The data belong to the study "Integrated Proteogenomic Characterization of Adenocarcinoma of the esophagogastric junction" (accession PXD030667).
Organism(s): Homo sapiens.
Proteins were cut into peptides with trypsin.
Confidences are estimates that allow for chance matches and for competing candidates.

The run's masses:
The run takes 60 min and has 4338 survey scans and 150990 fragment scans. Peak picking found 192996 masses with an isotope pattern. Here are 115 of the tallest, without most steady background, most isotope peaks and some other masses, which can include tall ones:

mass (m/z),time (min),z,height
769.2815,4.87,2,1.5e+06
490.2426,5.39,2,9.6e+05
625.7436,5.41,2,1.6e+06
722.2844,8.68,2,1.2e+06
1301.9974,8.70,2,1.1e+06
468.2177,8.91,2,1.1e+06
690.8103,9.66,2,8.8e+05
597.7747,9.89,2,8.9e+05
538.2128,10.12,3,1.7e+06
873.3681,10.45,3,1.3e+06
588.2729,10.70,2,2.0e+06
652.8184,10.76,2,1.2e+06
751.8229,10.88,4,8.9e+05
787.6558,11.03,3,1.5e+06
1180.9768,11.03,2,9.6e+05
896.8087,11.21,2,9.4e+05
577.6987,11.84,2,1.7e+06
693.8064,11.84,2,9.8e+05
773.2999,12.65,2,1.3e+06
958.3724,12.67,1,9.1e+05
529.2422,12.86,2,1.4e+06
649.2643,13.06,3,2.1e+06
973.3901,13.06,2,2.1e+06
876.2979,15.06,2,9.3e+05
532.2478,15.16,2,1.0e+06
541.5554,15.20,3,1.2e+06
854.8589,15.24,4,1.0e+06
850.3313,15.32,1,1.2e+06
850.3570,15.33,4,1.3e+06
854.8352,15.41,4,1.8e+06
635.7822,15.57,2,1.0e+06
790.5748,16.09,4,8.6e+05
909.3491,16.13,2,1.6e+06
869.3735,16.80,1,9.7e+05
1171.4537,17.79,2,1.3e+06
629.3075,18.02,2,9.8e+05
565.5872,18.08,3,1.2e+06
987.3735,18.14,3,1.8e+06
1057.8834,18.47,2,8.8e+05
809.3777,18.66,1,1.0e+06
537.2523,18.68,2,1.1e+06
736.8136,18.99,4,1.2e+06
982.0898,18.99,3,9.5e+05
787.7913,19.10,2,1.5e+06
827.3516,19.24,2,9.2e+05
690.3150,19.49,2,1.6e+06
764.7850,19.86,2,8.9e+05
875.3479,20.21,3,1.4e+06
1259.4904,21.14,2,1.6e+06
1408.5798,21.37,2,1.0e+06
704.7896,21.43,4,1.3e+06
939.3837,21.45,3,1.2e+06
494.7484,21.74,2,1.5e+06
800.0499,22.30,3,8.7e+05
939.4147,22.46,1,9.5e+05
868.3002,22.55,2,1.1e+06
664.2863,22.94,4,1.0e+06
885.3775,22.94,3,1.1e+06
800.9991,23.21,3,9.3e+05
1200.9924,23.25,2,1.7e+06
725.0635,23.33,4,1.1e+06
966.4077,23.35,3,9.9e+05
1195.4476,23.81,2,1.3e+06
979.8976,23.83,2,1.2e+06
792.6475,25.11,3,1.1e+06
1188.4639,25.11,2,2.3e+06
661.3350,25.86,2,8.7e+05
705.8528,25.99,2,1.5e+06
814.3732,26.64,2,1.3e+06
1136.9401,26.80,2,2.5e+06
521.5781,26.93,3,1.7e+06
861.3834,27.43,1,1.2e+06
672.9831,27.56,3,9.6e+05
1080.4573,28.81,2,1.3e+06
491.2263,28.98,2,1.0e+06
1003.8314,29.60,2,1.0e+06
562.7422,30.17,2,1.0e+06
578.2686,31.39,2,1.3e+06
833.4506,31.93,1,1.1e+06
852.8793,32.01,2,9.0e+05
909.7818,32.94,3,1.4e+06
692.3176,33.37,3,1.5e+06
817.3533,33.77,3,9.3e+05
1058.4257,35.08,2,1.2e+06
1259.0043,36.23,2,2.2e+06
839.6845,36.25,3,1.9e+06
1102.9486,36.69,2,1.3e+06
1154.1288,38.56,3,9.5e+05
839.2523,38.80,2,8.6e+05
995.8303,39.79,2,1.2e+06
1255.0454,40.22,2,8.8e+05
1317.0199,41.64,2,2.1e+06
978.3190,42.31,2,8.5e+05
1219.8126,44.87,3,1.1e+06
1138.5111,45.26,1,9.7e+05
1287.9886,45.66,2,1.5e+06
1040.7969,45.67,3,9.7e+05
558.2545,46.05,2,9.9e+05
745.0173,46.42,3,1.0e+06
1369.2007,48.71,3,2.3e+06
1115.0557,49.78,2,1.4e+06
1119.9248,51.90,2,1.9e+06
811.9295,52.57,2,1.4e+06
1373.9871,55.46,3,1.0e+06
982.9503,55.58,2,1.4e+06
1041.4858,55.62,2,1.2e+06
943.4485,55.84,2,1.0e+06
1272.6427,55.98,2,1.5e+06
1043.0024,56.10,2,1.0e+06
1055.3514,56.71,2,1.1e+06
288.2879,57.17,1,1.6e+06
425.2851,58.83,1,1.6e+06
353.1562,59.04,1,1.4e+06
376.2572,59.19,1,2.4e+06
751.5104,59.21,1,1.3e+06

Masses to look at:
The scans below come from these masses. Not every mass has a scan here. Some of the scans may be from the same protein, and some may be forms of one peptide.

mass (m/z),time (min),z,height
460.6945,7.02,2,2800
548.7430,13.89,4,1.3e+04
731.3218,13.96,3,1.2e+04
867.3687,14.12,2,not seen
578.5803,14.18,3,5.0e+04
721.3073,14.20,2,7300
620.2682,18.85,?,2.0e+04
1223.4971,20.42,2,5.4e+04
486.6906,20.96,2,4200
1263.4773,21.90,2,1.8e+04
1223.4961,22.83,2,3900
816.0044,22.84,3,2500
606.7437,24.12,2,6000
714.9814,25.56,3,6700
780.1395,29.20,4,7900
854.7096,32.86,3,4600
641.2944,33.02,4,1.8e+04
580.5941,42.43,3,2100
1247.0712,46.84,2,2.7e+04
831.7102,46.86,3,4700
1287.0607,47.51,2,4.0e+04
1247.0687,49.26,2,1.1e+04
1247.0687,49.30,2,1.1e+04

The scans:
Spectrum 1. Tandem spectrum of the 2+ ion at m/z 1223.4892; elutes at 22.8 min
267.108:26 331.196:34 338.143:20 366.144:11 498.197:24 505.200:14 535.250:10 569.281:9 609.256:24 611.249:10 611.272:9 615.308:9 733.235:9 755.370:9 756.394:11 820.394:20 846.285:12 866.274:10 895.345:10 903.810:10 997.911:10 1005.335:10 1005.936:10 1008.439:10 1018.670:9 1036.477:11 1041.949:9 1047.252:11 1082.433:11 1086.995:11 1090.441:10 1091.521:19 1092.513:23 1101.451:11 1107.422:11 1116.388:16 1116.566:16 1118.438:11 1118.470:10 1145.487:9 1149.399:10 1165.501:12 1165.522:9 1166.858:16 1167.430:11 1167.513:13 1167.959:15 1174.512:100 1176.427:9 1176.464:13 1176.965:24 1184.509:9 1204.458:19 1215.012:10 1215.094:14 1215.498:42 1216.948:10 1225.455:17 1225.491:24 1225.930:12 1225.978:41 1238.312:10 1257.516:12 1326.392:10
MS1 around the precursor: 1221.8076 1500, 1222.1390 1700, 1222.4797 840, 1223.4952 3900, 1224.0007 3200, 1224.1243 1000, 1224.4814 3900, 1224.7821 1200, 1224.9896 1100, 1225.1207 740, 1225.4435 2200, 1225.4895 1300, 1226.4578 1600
Peptide call: HEAPSSPISGQPC[Carbamidomethyl]GDDQNAS[Phospho]PSK (90%)
Fragment assignments: {"331.196": "y3+", "498.197": "y4+", "1090.441": "y21++", "267.108": "b2+", "338.143": "b3+", "609.256": "b6+", "1091.521": "b11+", "1257.516": "y12-H3PO4+", "997.911": "y19-NH3++", "1005.936": "y20-H3PO4++", "1101.451": "b22-H3PO4++", "1174.512": "p-H3PO4++", "1215.012": "p-NH3++"}

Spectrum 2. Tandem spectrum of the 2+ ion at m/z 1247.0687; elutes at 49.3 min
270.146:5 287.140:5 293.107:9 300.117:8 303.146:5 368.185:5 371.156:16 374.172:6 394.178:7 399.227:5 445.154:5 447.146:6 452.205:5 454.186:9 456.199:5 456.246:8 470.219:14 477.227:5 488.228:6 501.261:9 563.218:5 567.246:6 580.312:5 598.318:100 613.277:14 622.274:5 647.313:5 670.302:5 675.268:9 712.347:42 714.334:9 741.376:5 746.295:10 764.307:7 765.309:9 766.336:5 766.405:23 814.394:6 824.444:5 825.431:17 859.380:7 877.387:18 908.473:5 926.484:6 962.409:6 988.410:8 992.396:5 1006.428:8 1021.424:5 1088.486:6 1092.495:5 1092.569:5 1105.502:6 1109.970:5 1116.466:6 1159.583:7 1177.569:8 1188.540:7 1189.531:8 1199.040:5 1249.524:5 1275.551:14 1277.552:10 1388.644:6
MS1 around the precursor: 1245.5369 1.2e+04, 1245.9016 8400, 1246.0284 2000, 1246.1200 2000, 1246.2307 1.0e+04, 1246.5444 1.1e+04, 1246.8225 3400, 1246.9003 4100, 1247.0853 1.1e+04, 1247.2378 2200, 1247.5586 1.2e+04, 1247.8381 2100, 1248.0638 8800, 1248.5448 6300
Peptide call: YETPSDAIEVISPASS[Phospho]PAPPQEK (70%); alternatively YETPSDAIEVISPAS[Phospho]SPAPPQEK (15%); alternatively something else (15%)
The site of the modification is ambiguous.
Fragment assignments, assuming the first: {"501.261": "y4+", "598.318": "y5+", "766.405": "y7+", "1188.540": "y11+", "1275.551": "y12+", "1388.644": "y13+", "764.307": "b7+", "877.387": "b8+", "1006.428": "b9+", "1105.502": "b10+", "580.312": "y5-H2O+", "1177.569": "y12-H3PO4+", "1092.495": "y21-NH3++", "675.268": "b6-H2O+", "746.295": "b7-H2O+", "859.380": "b8-H2O+", "988.410": "b9-H2O+", "300.117": "int. PSD", "371.156": "int. PSDA", "613.277": "int. PSDAIE"}

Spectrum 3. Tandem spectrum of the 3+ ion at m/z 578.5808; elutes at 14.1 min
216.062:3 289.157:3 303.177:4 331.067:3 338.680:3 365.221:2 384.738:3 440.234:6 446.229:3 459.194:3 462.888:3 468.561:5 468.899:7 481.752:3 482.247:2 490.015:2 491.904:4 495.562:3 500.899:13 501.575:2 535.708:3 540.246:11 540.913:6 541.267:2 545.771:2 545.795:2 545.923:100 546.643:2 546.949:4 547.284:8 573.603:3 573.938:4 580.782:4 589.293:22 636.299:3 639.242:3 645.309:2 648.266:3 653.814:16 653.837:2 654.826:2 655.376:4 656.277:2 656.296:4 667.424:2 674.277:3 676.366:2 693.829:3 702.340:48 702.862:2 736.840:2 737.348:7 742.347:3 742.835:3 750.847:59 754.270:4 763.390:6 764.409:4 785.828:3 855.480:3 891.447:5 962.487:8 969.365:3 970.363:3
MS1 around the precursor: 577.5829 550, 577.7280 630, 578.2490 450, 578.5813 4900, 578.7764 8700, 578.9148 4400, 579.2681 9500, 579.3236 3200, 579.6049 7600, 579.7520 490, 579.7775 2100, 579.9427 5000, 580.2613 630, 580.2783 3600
Peptide call: YS[Phospho]PESQAQSVHHQR (98%)
Fragment assignments: {"303.177": "y2+", "440.234": "y3+", "289.157": "y4++", "676.366": "y5+", "338.680": "y5++", "763.390": "y6+", "891.447": "y7+", "446.229": "y7++", "962.487": "y8+", "481.752": "y8++", "545.771": "y9++", "589.293": "y10++", "653.814": "y11++", "702.340": "y12++", "468.561": "y12+++", "785.828": "y13++", "331.067": "b2+", "580.782": "y10-NH3++", "645.309": "y11-NH3++", "693.829": "y12-NH3++", "736.840": "y13-H3PO4++", "459.194": "b4-H3PO4+", "674.277": "b6-H3PO4+", "639.242": "b11-NH3++", "545.923": "p-H3PO4+++", "468.899": "y12+++ isotope"}

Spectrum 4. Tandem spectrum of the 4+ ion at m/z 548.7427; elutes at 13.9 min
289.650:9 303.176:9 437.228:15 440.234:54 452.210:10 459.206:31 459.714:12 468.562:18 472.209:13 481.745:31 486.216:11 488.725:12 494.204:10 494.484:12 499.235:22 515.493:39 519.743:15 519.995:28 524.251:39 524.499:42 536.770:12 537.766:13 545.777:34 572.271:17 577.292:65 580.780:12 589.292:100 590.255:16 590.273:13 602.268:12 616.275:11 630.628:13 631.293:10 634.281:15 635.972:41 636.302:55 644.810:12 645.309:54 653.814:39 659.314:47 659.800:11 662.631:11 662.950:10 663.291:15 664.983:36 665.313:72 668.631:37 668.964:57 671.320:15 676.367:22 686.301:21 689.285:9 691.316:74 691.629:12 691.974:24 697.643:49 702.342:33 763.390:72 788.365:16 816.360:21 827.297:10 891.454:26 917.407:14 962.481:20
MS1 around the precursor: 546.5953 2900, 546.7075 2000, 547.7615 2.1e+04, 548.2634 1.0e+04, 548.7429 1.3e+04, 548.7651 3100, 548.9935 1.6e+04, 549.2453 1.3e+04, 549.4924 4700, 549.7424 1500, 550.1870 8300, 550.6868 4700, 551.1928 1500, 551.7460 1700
Against scan 3, the neutral mass is about 458.22 Da heavier. Shared peaks include that scan's y7+, y8+, y8++, y9++, y10++, y11++, y12++ and y12+++.
Peptide call: TSNRYS[Phospho]PESQAQSVHHQR (55%); alternatively TS[Phospho]NRYSPESQAQSVHHQR (30%); alternatively T[Phospho]SNRYSPESQAQSVHHQR (15%)
The site of the modification is ambiguous.
Fragment assignments, assuming the first: {"303.176": "y2+", "440.234": "y3+", "577.292": "y4+", "676.367": "y5+", "763.390": "y6+", "891.454": "y7+", "962.481": "y8+", "481.745": "y8++", "545.777": "y9++", "589.292": "y10++", "653.814": "y11++", "702.342": "y12++", "468.562": "y12+++", "668.631": "y16+++", "697.643": "y17+++", "437.228": "y7-H2O++", "536.770": "y9-H2O++", "580.780": "y10-NH3++", "644.810": "y11-H2O++", "645.309": "y11-NH3++", "691.316": "b6-H3PO4+", "788.365": "b7-H3PO4+", "917.407": "b8-H3PO4+", "459.206": "b8-H3PO4++", "602.268": "b11-H3PO4++", "524.251": "p-H3PO4++++", "524.499": "p-H3PO4++++ isotope", "668.964": "y16+++ isotope"}

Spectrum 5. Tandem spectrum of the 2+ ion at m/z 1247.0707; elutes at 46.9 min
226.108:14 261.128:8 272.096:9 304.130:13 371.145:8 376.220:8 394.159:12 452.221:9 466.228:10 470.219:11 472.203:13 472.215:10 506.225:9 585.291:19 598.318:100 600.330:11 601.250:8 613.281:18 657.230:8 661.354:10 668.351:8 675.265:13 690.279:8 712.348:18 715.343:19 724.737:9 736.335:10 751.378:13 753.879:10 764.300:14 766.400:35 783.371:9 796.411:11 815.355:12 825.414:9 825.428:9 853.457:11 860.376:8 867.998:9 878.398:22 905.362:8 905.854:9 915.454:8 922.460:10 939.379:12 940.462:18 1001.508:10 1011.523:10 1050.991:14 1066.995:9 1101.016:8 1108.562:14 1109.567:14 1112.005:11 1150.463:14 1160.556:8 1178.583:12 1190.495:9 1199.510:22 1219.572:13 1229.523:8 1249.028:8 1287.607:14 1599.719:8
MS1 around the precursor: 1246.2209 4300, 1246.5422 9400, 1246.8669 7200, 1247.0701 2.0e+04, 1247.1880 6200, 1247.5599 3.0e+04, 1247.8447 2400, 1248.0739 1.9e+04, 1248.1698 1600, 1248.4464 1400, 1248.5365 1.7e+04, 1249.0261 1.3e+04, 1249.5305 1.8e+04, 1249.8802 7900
Peptide call: YETPSDAIEVIS[Phospho]PASSPAPPQEK (90%)
Fragment assignments: {"598.318": "y5+", "766.400": "y7+", "853.457": "y8+", "940.462": "y9+", "1011.523": "y10+", "1108.562": "y11+", "1101.016": "y21++", "394.159": "b3+", "764.300": "b7+", "922.460": "y9-H2O+", "1599.719": "y15-NH3+", "1001.508": "y20-H3PO4++", "675.265": "b6-H2O+", "1287.607": "b12-H3PO4+", "613.281": "int. PSDAIE", "1109.567": "y11+ isotope"}

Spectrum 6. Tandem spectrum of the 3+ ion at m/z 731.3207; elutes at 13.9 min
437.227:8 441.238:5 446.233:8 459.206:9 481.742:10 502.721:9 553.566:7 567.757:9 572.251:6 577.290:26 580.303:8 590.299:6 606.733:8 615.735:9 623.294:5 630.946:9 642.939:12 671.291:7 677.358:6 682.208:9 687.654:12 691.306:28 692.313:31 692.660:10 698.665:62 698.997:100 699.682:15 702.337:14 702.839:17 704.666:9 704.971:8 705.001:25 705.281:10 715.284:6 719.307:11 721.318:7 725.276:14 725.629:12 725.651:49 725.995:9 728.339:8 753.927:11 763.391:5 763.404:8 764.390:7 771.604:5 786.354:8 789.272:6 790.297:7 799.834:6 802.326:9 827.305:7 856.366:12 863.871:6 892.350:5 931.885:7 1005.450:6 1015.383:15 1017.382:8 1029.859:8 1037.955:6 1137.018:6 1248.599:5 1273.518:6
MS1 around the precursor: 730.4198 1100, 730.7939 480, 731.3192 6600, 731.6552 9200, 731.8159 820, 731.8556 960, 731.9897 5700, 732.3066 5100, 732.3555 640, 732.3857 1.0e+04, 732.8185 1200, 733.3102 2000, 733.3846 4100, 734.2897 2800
Against scan 3, this peptide measures about 458.22 Da heavier. The peaks in common include scan 3's y6+, y7++, y8++ and y12++. Shifted by that mass: scan 3's b2+ to 789.272 (b6+ here).
Peptide call: TSNRYS[Phospho]PESQAQSVHHQR (65%); alternatively TS[Phospho]NRYSPESQAQSVHHQR (15%); alternatively T[Phospho]SNRYSPESQAQSVHHQR (10%)
The site of the modification is ambiguous.
Fragment assignments, assuming the first: {"577.290": "y4+", "763.391": "y6+", "446.233": "y7++", "481.742": "y8++", "702.337": "y12++", "789.272": "b6+", "1015.383": "b8+", "615.735": "b10++", "715.284": "b12++", "437.227": "y7-H2O++", "691.306": "b6-H3PO4+", "459.206": "b8-H3PO4++", "502.721": "b9-H3PO4++", "606.733": "b10-H2O++", "799.834": "b14-NH3++", "698.665": "p-H3PO4+++", "725.651": "p-NH3+++", "698.997": "p-H3PO4+++ isotope", "702.839": "y12++ isotope"}

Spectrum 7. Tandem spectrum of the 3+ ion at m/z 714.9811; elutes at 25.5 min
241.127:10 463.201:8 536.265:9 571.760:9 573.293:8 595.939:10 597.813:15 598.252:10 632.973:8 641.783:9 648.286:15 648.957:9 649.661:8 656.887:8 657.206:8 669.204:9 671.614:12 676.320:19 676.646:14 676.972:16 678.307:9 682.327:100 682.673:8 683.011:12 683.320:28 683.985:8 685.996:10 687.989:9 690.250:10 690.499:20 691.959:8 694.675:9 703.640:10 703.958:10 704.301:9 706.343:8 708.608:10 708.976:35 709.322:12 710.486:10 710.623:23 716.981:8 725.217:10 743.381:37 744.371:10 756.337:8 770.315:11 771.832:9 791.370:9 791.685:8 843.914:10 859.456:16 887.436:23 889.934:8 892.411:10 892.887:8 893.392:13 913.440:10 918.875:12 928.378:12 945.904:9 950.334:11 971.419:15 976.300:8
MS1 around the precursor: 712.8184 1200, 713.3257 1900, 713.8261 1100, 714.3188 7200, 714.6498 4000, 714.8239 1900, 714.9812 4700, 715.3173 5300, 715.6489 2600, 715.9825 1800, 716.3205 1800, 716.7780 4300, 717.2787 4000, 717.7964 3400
Peptide call: NSASMS[Phospho]PGHPTHLAAAASAER (30%); alternatively NSAS[Phospho]MSPGHPTHLAAAASAER (5%); alternatively something else (65%)
The site of the modification is ambiguous.
Fragment assignments, assuming the first: {"859.456": "y9+", "597.813": "y12++", "743.381": "y15++", "892.411": "y17++", "971.419": "y19++", "770.315": "b15++", "682.327": "p-H3PO4+++", "708.976": "p-H2O+++", "709.322": "p-NH3+++"}

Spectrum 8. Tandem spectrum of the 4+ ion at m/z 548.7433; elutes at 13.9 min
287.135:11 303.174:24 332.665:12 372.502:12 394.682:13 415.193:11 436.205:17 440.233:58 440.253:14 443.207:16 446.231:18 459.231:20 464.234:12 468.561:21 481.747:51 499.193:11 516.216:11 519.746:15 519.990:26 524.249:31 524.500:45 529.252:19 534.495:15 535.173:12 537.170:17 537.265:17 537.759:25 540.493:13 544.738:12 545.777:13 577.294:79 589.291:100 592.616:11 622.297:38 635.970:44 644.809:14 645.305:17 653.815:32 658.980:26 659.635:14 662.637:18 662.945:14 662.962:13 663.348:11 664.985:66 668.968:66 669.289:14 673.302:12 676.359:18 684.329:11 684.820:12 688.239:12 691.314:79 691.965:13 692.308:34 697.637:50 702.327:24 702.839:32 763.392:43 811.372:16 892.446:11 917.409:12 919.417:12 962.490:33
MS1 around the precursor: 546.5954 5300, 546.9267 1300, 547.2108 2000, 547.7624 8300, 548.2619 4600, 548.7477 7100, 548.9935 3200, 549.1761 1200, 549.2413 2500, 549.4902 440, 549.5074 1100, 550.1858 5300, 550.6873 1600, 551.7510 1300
Relative to scan 3, this peptide measures about 458.22 Da heavier. Shared peaks include scan 3's y7++, y8+, y8++, y9++, y10++, y11++, y12++ and y12+++.
Peptide call: TSNRYS[Phospho]PESQAQSVHHQR (95%)
Fragment assignments: {"303.174": "y2+", "440.233": "y3+", "577.294": "y4+", "676.359": "y5+", "763.392": "y6+", "446.231": "y7++", "962.490": "y8+", "481.747": "y8++", "545.777": "y9++", "589.291": "y10++", "653.815": "y11++", "436.205": "y11+++", "702.327": "y12++", "468.561": "y12+++", "697.637": "y17+++", "459.231": "b4+", "622.297": "b5+", "537.265": "y9-NH3++", "644.809": "y11-H2O++", "645.305": "y11-NH3++", "691.314": "b6-H3PO4+", "394.682": "b7-H3PO4++", "917.409": "b8-H3PO4+", "499.193": "b8-H2O++", "524.249": "p-H3PO4++++", "287.135": "int. SQA", "415.193": "int. SQAQ", "524.500": "p-H3PO4++++ isotope"}

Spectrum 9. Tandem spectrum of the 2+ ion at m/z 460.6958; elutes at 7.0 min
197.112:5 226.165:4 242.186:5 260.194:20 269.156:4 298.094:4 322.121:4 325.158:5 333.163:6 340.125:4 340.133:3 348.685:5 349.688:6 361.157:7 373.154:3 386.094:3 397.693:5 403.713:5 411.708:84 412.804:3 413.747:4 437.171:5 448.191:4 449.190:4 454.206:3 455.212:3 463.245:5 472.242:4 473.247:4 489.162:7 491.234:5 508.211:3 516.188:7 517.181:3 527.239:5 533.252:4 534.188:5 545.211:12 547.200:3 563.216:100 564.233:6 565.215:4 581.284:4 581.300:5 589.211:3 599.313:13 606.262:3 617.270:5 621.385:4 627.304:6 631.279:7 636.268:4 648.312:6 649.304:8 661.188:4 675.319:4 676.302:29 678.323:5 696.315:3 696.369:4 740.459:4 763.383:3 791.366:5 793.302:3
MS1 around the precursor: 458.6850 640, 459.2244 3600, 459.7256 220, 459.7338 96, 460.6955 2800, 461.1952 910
Peptide call: GS[Phospho]PHSDLK (99%)
Fragment assignments: {"260.194": "y2+", "599.313": "y5+", "696.369": "y6+", "348.685": "y6++", "661.188": "b6+", "242.186": "y2-H2O+", "581.300": "y5-H2O+", "361.157": "b4-H3PO4+", "448.191": "b5-H3PO4+", "563.216": "b6-H3PO4+", "676.302": "b7-H3PO4+", "411.708": "p-H3PO4++", "340.125": "int. HSD"}

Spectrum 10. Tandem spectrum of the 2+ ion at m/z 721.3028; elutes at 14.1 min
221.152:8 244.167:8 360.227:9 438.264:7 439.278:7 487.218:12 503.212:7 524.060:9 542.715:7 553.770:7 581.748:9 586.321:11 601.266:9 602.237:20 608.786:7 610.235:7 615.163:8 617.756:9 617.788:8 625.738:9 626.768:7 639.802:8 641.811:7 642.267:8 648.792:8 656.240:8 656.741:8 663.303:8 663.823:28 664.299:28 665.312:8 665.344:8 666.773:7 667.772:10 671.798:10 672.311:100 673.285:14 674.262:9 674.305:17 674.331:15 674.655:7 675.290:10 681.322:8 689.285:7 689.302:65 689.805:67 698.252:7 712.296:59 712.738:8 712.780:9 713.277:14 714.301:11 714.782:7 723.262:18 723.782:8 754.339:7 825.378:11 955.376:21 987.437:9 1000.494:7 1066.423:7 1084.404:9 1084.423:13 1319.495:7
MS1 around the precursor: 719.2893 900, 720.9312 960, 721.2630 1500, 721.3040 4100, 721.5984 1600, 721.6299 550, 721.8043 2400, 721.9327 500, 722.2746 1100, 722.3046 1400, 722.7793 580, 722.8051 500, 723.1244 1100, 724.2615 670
Peptide call: M[Oxidation]PIEDSS[Phospho]PEKGR (75%); alternatively M[Oxidation]PIEDS[Phospho]SPEKGR (10%)
The site of the modification is ambiguous.
Fragment assignments, assuming the first: {"360.227": "y3+", "586.321": "y5+", "955.376": "y8+", "1084.423": "y9+", "542.715": "y9++", "487.218": "b4+", "602.237": "b5+", "689.285": "b6+", "1066.423": "y9-H2O+", "625.738": "b11-NH3++", "672.311": "p-H3PO4++", "689.302": "p-CH4SO++", "712.296": "p-H2O++", "712.780": "p-NH3++", "689.805": "p-CH4SO++ isotope", "713.277": "p-NH3++ isotope"}

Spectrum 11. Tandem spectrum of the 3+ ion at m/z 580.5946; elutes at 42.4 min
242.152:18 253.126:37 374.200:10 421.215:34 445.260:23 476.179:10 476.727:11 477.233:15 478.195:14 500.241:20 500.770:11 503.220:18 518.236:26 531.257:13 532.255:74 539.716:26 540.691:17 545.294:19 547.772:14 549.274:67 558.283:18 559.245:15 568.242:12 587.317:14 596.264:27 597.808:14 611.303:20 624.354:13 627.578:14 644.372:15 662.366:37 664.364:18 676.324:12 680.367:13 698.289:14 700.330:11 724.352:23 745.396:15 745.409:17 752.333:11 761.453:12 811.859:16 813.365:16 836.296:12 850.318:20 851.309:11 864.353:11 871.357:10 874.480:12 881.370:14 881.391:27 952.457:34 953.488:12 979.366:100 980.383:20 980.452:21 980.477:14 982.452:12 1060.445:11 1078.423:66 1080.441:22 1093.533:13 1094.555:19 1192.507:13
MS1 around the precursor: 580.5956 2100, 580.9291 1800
Peptide call: S[Phospho]PNREWEVLQPAPH (90%)
Fragment assignments: {"253.126": "y2+", "421.215": "y4+", "549.274": "y5+", "662.366": "y6+", "850.318": "b6+", "979.366": "b7+", "1078.423": "b8+", "539.716": "b8++", "596.264": "b9++", "532.255": "y5-NH3+", "752.333": "b6-H3PO4+", "881.391": "b7-H3PO4+", "980.452": "b8-H3PO4+", "1093.533": "b9-H3PO4+", "611.303": "b10-H3PO4++"}

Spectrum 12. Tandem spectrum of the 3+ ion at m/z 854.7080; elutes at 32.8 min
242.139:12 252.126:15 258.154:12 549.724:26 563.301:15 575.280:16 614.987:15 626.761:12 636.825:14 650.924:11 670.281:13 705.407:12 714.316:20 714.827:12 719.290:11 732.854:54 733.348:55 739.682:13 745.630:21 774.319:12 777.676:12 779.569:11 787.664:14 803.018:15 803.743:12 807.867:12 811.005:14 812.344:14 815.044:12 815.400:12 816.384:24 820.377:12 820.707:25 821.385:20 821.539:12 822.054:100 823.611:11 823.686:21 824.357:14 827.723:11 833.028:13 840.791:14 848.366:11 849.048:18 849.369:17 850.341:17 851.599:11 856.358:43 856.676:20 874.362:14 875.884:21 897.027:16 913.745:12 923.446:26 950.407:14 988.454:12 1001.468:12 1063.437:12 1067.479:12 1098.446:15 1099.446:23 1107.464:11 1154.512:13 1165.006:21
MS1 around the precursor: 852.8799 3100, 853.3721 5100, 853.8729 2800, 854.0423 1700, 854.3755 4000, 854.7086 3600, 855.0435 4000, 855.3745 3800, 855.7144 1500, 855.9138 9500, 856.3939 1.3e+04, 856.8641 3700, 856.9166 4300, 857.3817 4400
Peptide call: RTSY[Phospho]EPFHPGPSPVDHDSLESK (85%); alternatively RTS[Phospho]YEPFHPGPSPVDHDSLESK (5%)
The site of the modification is ambiguous.
Fragment assignments, assuming the first: {"563.301": "y5+", "815.400": "y7+", "732.854": "y14++", "923.446": "y17++", "258.154": "b2+", "1098.446": "b8+", "549.724": "b8++", "626.761": "b10++", "874.362": "b15++", "1165.006": "b20++", "807.867": "b14-H2O++", "822.054": "p-H3PO4+++", "849.048": "p-NH3+++"}

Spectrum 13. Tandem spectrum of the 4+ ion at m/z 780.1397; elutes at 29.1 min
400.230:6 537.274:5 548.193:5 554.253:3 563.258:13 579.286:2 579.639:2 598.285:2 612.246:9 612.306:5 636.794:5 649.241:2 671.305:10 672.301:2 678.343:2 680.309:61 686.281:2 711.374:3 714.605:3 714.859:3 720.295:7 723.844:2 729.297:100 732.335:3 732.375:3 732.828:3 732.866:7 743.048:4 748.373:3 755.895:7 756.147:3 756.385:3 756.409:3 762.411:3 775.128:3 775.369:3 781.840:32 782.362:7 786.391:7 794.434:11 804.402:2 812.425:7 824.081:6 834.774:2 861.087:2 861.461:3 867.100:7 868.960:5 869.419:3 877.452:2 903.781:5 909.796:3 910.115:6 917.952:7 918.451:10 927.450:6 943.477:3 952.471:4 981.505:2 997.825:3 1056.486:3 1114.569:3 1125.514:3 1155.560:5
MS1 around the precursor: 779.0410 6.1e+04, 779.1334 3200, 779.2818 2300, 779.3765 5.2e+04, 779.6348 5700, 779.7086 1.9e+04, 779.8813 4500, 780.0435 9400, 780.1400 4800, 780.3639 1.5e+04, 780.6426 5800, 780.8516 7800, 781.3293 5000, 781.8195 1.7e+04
Peptide call: KQQQLEEEAAKPPEPEKPVS[Phospho]PPPVEQK (60%); alternatively something else (40%)
Fragment assignments: {"794.434": "y7+", "579.286": "y10++", "756.385": "y13++", "869.419": "y15++", "917.952": "y16++", "612.306": "y16+++", "1155.560": "b10+", "775.369": "b20+++", "868.960": "y16-H3PO4++", "918.451": "y16++ isotope"}

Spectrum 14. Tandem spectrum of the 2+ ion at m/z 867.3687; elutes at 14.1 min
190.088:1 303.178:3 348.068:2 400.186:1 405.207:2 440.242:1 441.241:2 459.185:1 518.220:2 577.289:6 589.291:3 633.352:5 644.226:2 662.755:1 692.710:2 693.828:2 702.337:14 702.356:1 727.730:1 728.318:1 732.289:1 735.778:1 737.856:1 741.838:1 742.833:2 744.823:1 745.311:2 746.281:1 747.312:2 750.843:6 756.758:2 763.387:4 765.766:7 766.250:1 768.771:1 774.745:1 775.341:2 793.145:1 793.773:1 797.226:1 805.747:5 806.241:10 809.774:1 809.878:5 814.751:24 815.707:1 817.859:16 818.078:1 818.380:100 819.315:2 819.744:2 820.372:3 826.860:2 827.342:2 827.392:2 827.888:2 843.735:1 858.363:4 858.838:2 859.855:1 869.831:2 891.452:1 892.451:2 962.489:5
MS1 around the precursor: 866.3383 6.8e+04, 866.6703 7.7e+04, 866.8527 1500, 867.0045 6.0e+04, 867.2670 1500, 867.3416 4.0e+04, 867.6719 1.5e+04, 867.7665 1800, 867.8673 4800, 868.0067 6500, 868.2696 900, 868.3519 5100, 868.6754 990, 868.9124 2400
The same neutral mass as scan 3, at another charge and at about the same time. Recurring here: that scan's y2+, y3+, y6+, y7+, y8+, y10++ and y12++.
Peptide call: YS[Phospho]PESQAQSVHHQR (99%)
Fragment assignments: {"303.178": "y2+", "440.242": "y3+", "577.289": "y4+", "763.387": "y6+", "891.452": "y7+", "962.489": "y8+", "589.291": "y10++", "702.337": "y12++", "693.828": "y12-NH3++", "459.185": "b4-H3PO4+", "745.311": "b7-H3PO4+", "818.380": "p-H3PO4++", "858.363": "p-H2O++"}

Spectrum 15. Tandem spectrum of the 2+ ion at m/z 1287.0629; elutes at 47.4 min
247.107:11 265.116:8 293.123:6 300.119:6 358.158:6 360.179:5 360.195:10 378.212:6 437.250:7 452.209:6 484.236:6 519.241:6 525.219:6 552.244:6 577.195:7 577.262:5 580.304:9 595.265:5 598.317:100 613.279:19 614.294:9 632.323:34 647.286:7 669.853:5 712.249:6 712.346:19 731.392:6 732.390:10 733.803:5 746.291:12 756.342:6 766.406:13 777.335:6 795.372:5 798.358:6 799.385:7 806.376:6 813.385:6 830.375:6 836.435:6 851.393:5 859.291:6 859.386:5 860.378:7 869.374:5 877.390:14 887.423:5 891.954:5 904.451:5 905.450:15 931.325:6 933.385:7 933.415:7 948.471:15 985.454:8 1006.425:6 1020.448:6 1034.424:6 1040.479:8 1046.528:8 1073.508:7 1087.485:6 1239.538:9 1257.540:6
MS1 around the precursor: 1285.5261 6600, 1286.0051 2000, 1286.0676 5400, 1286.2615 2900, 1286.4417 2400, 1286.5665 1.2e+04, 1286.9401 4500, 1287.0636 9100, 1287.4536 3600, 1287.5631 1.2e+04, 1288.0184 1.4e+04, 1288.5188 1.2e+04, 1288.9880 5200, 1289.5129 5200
Compared with scan 5, the neutral mass is about 79.98 Da heavier. Shared peaks include scan 5's y5+ and y7+. Shifted by that mass: that scan's y9+ to 1020.448.
Peptide call: YETPSDAIEVIS[Phospho]PASS[Phospho]PAPPQEK (75%); alternatively YETPSDAIEVIS[Phospho]PAS[Phospho]SPAPPQEK (5%); alternatively YETPSDAIEVISPAS[Phospho]S[Phospho]PAPPQEK (5%)
The site of the modification is ambiguous.
Fragment assignments, assuming the first: {"598.317": "y5+", "766.406": "y7+", "933.415": "y8+", "1020.448": "y9+", "877.390": "b8+", "1006.425": "b9+", "484.236": "y4-NH3+", "580.304": "y5-H2O+", "1257.540": "y12-H3PO4+", "746.291": "b7-H2O+", "859.386": "b8-H2O+", "1087.485": "b10-H2O+", "265.116": "a2+", "300.119": "int. PSD", "452.209": "int. PPQE", "613.279": "int. PSDAIE"}

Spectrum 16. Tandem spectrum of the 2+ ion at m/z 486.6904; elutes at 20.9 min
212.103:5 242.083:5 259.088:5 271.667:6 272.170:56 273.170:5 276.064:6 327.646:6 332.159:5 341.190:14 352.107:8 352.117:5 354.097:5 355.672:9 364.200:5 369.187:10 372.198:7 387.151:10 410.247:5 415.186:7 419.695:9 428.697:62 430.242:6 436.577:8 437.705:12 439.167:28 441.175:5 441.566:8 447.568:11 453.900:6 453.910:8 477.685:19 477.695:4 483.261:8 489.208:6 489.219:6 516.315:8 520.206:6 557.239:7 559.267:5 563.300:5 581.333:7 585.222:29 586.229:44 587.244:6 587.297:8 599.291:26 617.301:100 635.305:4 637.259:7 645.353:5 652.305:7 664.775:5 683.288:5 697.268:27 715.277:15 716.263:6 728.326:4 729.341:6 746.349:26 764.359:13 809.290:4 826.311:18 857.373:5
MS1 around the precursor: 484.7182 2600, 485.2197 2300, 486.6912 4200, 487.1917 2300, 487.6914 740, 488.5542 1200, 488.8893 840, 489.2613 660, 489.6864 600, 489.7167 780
Peptide call: QEEFS[Phospho]PR (99%)
Fragment assignments: {"272.170": "y2+", "439.167": "y3+", "586.229": "y4+", "715.277": "y5+", "387.151": "b3+", "341.190": "y3-H3PO4+", "617.301": "y5-H3PO4+", "697.268": "y5-H2O+", "746.349": "y6-H3PO4+", "826.311": "y6-H2O+", "437.705": "p-H3PO4++", "477.685": "p-H2O++"}

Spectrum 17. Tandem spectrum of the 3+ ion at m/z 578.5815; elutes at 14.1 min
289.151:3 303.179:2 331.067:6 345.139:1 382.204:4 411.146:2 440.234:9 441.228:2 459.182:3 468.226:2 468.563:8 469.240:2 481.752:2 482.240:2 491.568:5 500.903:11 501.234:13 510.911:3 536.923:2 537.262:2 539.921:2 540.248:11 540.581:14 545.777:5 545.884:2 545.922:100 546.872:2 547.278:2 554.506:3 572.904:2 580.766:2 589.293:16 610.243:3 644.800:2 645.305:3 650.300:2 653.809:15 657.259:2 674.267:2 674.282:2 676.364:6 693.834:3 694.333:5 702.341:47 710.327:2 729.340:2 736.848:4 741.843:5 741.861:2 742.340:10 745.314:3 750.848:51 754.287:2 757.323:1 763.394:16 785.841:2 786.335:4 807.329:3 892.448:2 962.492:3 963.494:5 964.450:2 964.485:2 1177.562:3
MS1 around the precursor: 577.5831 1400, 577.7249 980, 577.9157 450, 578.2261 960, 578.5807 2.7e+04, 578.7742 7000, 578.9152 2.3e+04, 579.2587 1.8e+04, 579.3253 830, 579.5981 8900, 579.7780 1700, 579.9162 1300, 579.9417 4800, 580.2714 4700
Same neutral mass as scan 14, at another charge and at about the same time. The peaks in common include scan 14's y2+, y3+, y6+, y8+, y10++ and y12++.
Peptide call: YS[Phospho]PESQAQSVHHQR (99%)
Fragment assignments: {"303.179": "y2+", "440.234": "y3+", "289.151": "y4++", "676.364": "y5+", "763.394": "y6+", "382.204": "y6++", "962.492": "y8+", "481.752": "y8++", "545.777": "y9++", "1177.562": "y10+", "589.293": "y10++", "653.809": "y11++", "702.341": "y12++", "468.563": "y12+++", "785.841": "y13++", "331.067": "b2+", "537.262": "y9-NH3++", "644.800": "y11-H2O++", "645.305": "y11-NH3++", "693.834": "y12-NH3++", "736.848": "y13-H3PO4++", "459.182": "b4-H3PO4+", "674.282": "b6-H3PO4+", "745.314": "b7-H3PO4+", "545.922": "p-H3PO4+++", "572.904": "p-NH3+++", "345.139": "int. ESQ"}

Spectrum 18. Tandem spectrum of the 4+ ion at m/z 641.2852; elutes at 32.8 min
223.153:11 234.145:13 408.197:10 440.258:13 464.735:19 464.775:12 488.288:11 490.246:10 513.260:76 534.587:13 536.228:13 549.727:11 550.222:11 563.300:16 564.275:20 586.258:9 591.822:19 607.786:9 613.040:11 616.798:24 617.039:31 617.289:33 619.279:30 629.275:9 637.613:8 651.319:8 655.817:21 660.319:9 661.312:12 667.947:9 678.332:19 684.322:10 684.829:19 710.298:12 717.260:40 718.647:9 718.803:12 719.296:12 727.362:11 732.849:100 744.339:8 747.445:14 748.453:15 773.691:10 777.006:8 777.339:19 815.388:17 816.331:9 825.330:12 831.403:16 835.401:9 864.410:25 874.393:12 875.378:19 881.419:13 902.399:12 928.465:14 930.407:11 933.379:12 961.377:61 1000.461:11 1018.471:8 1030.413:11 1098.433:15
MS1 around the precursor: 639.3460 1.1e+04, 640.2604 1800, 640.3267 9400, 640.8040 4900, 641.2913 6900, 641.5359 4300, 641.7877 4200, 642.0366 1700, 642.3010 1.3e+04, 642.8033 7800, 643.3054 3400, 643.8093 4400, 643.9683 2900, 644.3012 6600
The same neutral mass as scan 12, at another charge and at about the same time. A modification may sit on another residue here, which would move the fragments between the two sites. The peaks in common include that scan's b8+, b8++, y5+, y7+ and y14++.
Peptide call: RTS[Phospho]YEPFHPGPSPVDHDSLESK (60%); alternatively RT[Phospho]SYEPFHPGPSPVDHDSLESK (20%); alternatively RTSY[Phospho]EPFHPGPSPVDHDSLESK (15%)
The site of the modification is ambiguous.
Fragment assignments, assuming the first: {"234.145": "y2+", "563.300": "y5+", "678.332": "y6+", "815.388": "y7+", "408.197": "y7++", "930.407": "y8+", "655.817": "y12++", "684.322": "y13++", "732.849": "y14++", "534.587": "y15+++", "717.260": "b5+", "961.377": "b7+", "1098.433": "b8+", "549.727": "b8++", "718.803": "b12++", "874.393": "b15++", "777.006": "b20+++", "660.319": "y6-H2O+", "661.312": "y6-NH3+", "490.246": "b4-H3PO4+", "619.279": "b5-H3PO4+", "1000.461": "b8-H3PO4+", "710.298": "b12-NH3++", "933.379": "a7+", "616.798": "p-H3PO4++++", "777.339": "b20+++ isotope"}

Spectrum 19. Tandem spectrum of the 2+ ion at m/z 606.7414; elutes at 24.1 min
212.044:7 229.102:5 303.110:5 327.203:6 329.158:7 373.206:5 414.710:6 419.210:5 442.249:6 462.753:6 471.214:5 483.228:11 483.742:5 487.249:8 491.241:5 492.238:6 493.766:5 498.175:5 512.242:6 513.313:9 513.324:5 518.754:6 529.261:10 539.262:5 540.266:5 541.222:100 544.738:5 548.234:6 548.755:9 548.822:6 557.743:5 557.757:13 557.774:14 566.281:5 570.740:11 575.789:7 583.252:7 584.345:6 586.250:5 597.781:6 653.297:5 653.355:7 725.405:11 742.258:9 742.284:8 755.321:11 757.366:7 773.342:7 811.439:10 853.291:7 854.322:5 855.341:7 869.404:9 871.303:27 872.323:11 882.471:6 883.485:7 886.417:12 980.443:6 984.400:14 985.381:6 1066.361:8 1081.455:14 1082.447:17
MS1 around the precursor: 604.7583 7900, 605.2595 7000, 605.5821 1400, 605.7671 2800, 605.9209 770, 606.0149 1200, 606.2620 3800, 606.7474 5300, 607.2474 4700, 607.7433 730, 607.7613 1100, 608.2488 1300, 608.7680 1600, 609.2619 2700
Peptide call: MPIEDSS[Phospho]PEK (75%); alternatively MPIEDS[Phospho]SPEK (20%)
The site of the modification is ambiguous.
Fragment assignments, assuming the first: {"373.206": "y3+", "742.258": "y6+", "871.303": "y7+", "984.400": "y8+", "1081.455": "y9+", "541.222": "y9++", "229.102": "b2+", "586.250": "b5+", "1066.361": "b9+", "529.261": "y5-H3PO4+", "853.291": "y7-H2O+", "886.417": "y8-H3PO4+", "492.238": "y9-H3PO4++", "557.757": "p-H3PO4++"}

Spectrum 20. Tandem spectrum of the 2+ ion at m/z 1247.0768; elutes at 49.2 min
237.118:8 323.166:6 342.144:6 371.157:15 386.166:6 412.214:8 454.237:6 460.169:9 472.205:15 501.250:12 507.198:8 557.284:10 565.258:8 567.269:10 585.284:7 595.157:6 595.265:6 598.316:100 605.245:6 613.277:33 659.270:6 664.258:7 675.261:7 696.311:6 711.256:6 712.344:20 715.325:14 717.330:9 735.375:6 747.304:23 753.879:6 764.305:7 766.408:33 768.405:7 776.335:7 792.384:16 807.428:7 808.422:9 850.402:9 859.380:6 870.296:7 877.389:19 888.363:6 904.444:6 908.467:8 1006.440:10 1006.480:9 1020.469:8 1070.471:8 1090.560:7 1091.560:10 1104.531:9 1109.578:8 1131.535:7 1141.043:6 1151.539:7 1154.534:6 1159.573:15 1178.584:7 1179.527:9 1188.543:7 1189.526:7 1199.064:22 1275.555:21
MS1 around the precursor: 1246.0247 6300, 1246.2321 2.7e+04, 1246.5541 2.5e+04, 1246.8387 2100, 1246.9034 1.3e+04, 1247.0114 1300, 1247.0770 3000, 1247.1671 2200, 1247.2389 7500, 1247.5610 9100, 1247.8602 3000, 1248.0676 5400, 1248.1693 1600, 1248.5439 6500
The same precursor as scan 5, but 2 min later. A modification may sit on another residue here, which would move the fragments between the two sites. Shared peaks include that scan's b7+, y5+ and y7+.
Peptide call: YETPSDAIEVISPASS[Phospho]PAPPQEK (70%); alternatively YETPSDAIEVISPAS[Phospho]SPAPPQEK (15%); alternatively something else (15%)
The site of the modification is ambiguous.
Fragment assignments, assuming the first: {"598.316": "y5+", "766.408": "y7+", "1275.555": "y12+", "764.305": "b7+", "877.389": "b8+", "1006.440": "b9+", "675.261": "b6-H2O+", "859.380": "b8-H2O+", "371.157": "int. PSDA", "613.277": "int. PSDAIE"}

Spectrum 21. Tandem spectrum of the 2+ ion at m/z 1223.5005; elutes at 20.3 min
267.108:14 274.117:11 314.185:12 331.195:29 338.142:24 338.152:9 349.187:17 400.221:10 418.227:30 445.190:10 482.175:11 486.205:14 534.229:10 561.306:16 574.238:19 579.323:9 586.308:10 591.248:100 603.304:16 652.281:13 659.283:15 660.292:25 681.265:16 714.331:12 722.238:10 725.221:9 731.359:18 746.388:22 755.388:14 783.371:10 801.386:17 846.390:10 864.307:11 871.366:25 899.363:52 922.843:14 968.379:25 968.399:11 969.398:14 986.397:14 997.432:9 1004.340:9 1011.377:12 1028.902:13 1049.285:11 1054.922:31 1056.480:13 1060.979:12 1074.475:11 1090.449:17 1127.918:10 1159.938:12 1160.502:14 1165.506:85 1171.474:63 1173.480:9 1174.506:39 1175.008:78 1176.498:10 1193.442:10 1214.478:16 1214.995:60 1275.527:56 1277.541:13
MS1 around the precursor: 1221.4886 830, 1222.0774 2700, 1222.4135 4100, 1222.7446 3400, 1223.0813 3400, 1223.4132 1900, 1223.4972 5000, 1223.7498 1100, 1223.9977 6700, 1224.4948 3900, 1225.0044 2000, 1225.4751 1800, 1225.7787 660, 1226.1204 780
The same precursor as scan 1, but 2 min earlier. A modification may sit on another residue here, which would move the fragments between the two sites. Recurring here: that scan's b2+, b3+, y3+ and y21++.
Peptide call: HEAPSS[Phospho]PISGQPC[Carbamidomethyl]GDDQNASPSK (75%); alternatively HEAPS[Phospho]SPISGQPC[Carbamidomethyl]GDDQNASPSK (25%)
The site of the modification is ambiguous.
Fragment assignments, assuming the first: {"331.195": "y3+", "418.227": "y4+", "603.304": "y6+", "731.359": "y7+", "846.390": "y8+", "1275.527": "y12+", "1054.922": "y20++", "1090.449": "y21++", "267.108": "b2+", "338.142": "b3+", "899.363": "b8+", "986.397": "b9+", "1171.474": "b11+", "400.221": "y4-H2O+", "714.331": "y7-NH3+", "591.248": "b6-H3PO4+", "801.386": "b8-H3PO4+", "968.379": "b9-H2O+", "871.366": "a8+", "1174.506": "p-H3PO4++", "1214.478": "p-H2O++", "1214.995": "p-NH3++", "1175.008": "p-H3PO4++ isotope"}

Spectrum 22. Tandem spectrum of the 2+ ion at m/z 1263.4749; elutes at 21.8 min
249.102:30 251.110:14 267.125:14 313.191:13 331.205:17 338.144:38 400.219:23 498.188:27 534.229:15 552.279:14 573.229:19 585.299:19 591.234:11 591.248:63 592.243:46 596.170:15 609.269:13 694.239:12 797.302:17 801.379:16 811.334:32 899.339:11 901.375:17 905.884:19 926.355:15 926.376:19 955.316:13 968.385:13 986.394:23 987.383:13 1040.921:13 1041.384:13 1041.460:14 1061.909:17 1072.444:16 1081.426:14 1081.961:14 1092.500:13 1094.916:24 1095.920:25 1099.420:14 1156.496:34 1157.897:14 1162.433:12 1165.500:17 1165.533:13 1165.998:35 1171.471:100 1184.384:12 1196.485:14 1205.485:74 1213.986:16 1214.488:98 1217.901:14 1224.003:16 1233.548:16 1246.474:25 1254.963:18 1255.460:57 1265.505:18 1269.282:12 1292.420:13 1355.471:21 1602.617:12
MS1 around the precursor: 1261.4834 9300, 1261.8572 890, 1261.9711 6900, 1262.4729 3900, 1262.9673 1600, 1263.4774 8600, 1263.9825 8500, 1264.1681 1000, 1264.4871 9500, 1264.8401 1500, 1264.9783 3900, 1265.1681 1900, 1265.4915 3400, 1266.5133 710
Relative to scan 1, the neutral mass is about 79.97 Da heavier. Recurring here: scan 1's b3+ and y4+. Shifted by that mass: that scan's b11+ to 1171.471.
Peptide call: HEAPSS[Phospho]PISGQPC[Carbamidomethyl]GDDQNASPS[Phospho]K (55%); alternatively HEAPS[Phospho]SPISGQPC[Carbamidomethyl]GDDQNASPS[Phospho]K (15%); alternatively HEAPSSPIS[Phospho]GQPC[Carbamidomethyl]GDDQNASPS[Phospho]K (10%); alternatively HEAPSS[Phospho]PISGQPC[Carbamidomethyl]GDDQNAS[Phospho]PSK (10%)
The site of the modification is ambiguous.
Fragment assignments, assuming the first: {"498.188": "y4+", "811.334": "y7+", "926.355": "y8+", "1041.384": "y9+", "1355.471": "y12+", "1094.916": "y20++", "338.144": "b3+", "986.394": "b9+", "1171.471": "b11+", "313.191": "y3-H3PO4+", "400.219": "y4-H3PO4+", "585.299": "y6-H3PO4+", "1081.426": "y21-H3PO4++", "591.248": "b6-H3PO4+", "801.379": "b8-H3PO4+", "968.385": "b9-H2O+", "1214.488": "p-H3PO4++", "1254.963": "p-NH3++"}

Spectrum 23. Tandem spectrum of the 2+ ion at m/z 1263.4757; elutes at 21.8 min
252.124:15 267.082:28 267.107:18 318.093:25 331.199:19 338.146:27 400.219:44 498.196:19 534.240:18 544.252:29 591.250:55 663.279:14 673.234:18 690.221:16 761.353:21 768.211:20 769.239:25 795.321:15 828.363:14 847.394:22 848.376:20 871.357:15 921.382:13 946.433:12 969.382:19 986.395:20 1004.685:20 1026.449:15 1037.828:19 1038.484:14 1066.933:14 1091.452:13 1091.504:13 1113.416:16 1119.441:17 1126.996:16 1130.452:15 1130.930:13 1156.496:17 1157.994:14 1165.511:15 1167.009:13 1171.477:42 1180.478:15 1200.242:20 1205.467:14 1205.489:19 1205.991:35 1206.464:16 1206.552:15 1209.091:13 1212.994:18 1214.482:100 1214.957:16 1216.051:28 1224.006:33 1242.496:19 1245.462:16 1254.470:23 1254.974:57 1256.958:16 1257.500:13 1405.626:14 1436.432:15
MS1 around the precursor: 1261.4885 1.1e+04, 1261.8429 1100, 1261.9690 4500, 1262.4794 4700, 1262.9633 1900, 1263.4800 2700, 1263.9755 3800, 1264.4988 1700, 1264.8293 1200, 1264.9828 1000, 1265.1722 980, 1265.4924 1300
Compared with scan 1, the neutral mass is about 79.97 Da heavier. Shared peaks include scan 1's b2+, b3+, y3+ and y4+. Moved by the same mass, divided by the ion's charge: that scan's b11+ to 1171.477, y21++ to 1130.452.
Peptide call: HEAPSS[Phospho]PISGQPC[Carbamidomethyl]GDDQNAS[Phospho]PSK (55%); alternatively HEAPS[Phospho]SPISGQPC[Carbamidomethyl]GDDQNAS[Phospho]PSK (15%); alternatively HEAPSS[Phospho]PISGQPC[Carbamidomethyl]GDDQNASPS[Phospho]K (10%); alternatively something else (20%)
The site of the modification is ambiguous.
Fragment assignments, assuming the first: {"331.199": "y3+", "498.196": "y4+", "1130.452": "y21++", "267.107": "b2+", "338.146": "b3+", "986.395": "b9+", "1171.477": "b11+", "400.219": "y4-H3PO4+", "1257.500": "y12-H3PO4+", "591.250": "b6-H3PO4+", "1214.482": "p-H3PO4++", "1254.470": "p-H2O++", "1254.974": "p-NH3++"}

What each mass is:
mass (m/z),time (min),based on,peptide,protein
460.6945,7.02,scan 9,GS[Phospho]PHSDLK,NCOR1
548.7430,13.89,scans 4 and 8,TSNRYS[Phospho]PESQAQSVHHQR,NCOR1
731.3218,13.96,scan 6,TSNRYS[Phospho]PESQAQSVHHQR (site uncertain),NCOR1
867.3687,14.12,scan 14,YS[Phospho]PESQAQSVHHQR,NCOR1
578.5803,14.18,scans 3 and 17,YS[Phospho]PESQAQSVHHQR,NCOR1
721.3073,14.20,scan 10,M[Oxidation]PIEDSS[Phospho]PEKGR (site uncertain),NCOR1
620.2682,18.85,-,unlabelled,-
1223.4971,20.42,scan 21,HEAPSS[Phospho]PISGQPC[Carbamidomethyl]GDDQNASPSK (site uncertain),NCOR1
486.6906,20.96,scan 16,QEEFS[Phospho]PR,NCOR1
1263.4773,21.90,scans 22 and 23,HEAPSS[Phospho]PISGQPC[Carbamidomethyl]GDDQNASPS[Phospho]K (site uncertain),NCOR1
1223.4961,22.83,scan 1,HEAPSSPISGQPC[Carbamidomethyl]GDDQNAS[Phospho]PSK,NCOR1
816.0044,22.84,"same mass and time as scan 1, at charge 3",HEAPSSPISGQPC[Carbamidomethyl]GDDQNAS[Phospho]PSK,NCOR1
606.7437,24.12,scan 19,MPIEDSS[Phospho]PEK (site uncertain),NCOR1
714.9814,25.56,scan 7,NSASMS[Phospho]PGHPTHLAAAASAER (only a guess),"NCOR1, if the peptide is right"
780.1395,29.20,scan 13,KQQQLEEEAAKPPEPEKPVS[Phospho]PPPVEQK (uncertain),"NCOR1, if the peptide is right"
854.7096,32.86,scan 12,RTSY[Phospho]EPFHPGPSPVDHDSLESK (site uncertain),NCOR1
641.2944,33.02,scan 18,RTS[Phospho]YEPFHPGPSPVDHDSLESK (site uncertain),NCOR1
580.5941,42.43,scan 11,S[Phospho]PNREWEVLQPAPH,NCOR1
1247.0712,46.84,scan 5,YETPSDAIEVIS[Phospho]PASSPAPPQEK,NCOR1
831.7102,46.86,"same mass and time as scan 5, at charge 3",YETPSDAIEVIS[Phospho]PASSPAPPQEK,NCOR1
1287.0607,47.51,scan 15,YETPSDAIEVIS[Phospho]PASS[Phospho]PAPPQEK (site uncertain),NCOR1
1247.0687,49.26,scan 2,YETPSDAIEVISPASS[Phospho]PAPPQEK (site uncertain),NCOR1
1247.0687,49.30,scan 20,YETPSDAIEVISPASS[Phospho]PAPPQEK (site uncertain),NCOR1

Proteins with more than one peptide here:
- Scans 1, 2, 3, 4, 5, 6, 8, 9, 10, 11, 12, 14, 15, 16, 17, 18, 19, 20, 21 and 22: 10 peptides of Nuclear receptor corepressor 1 (NCOR1, O75376). These scans cover residues 86-107, 153-175, 999-1012, 1107-1113, 1190-1201, 1280-1287, 1966-1988 and 2097-2114 of its 2440 residues. Scans 7, 13 and 23 may belong here too.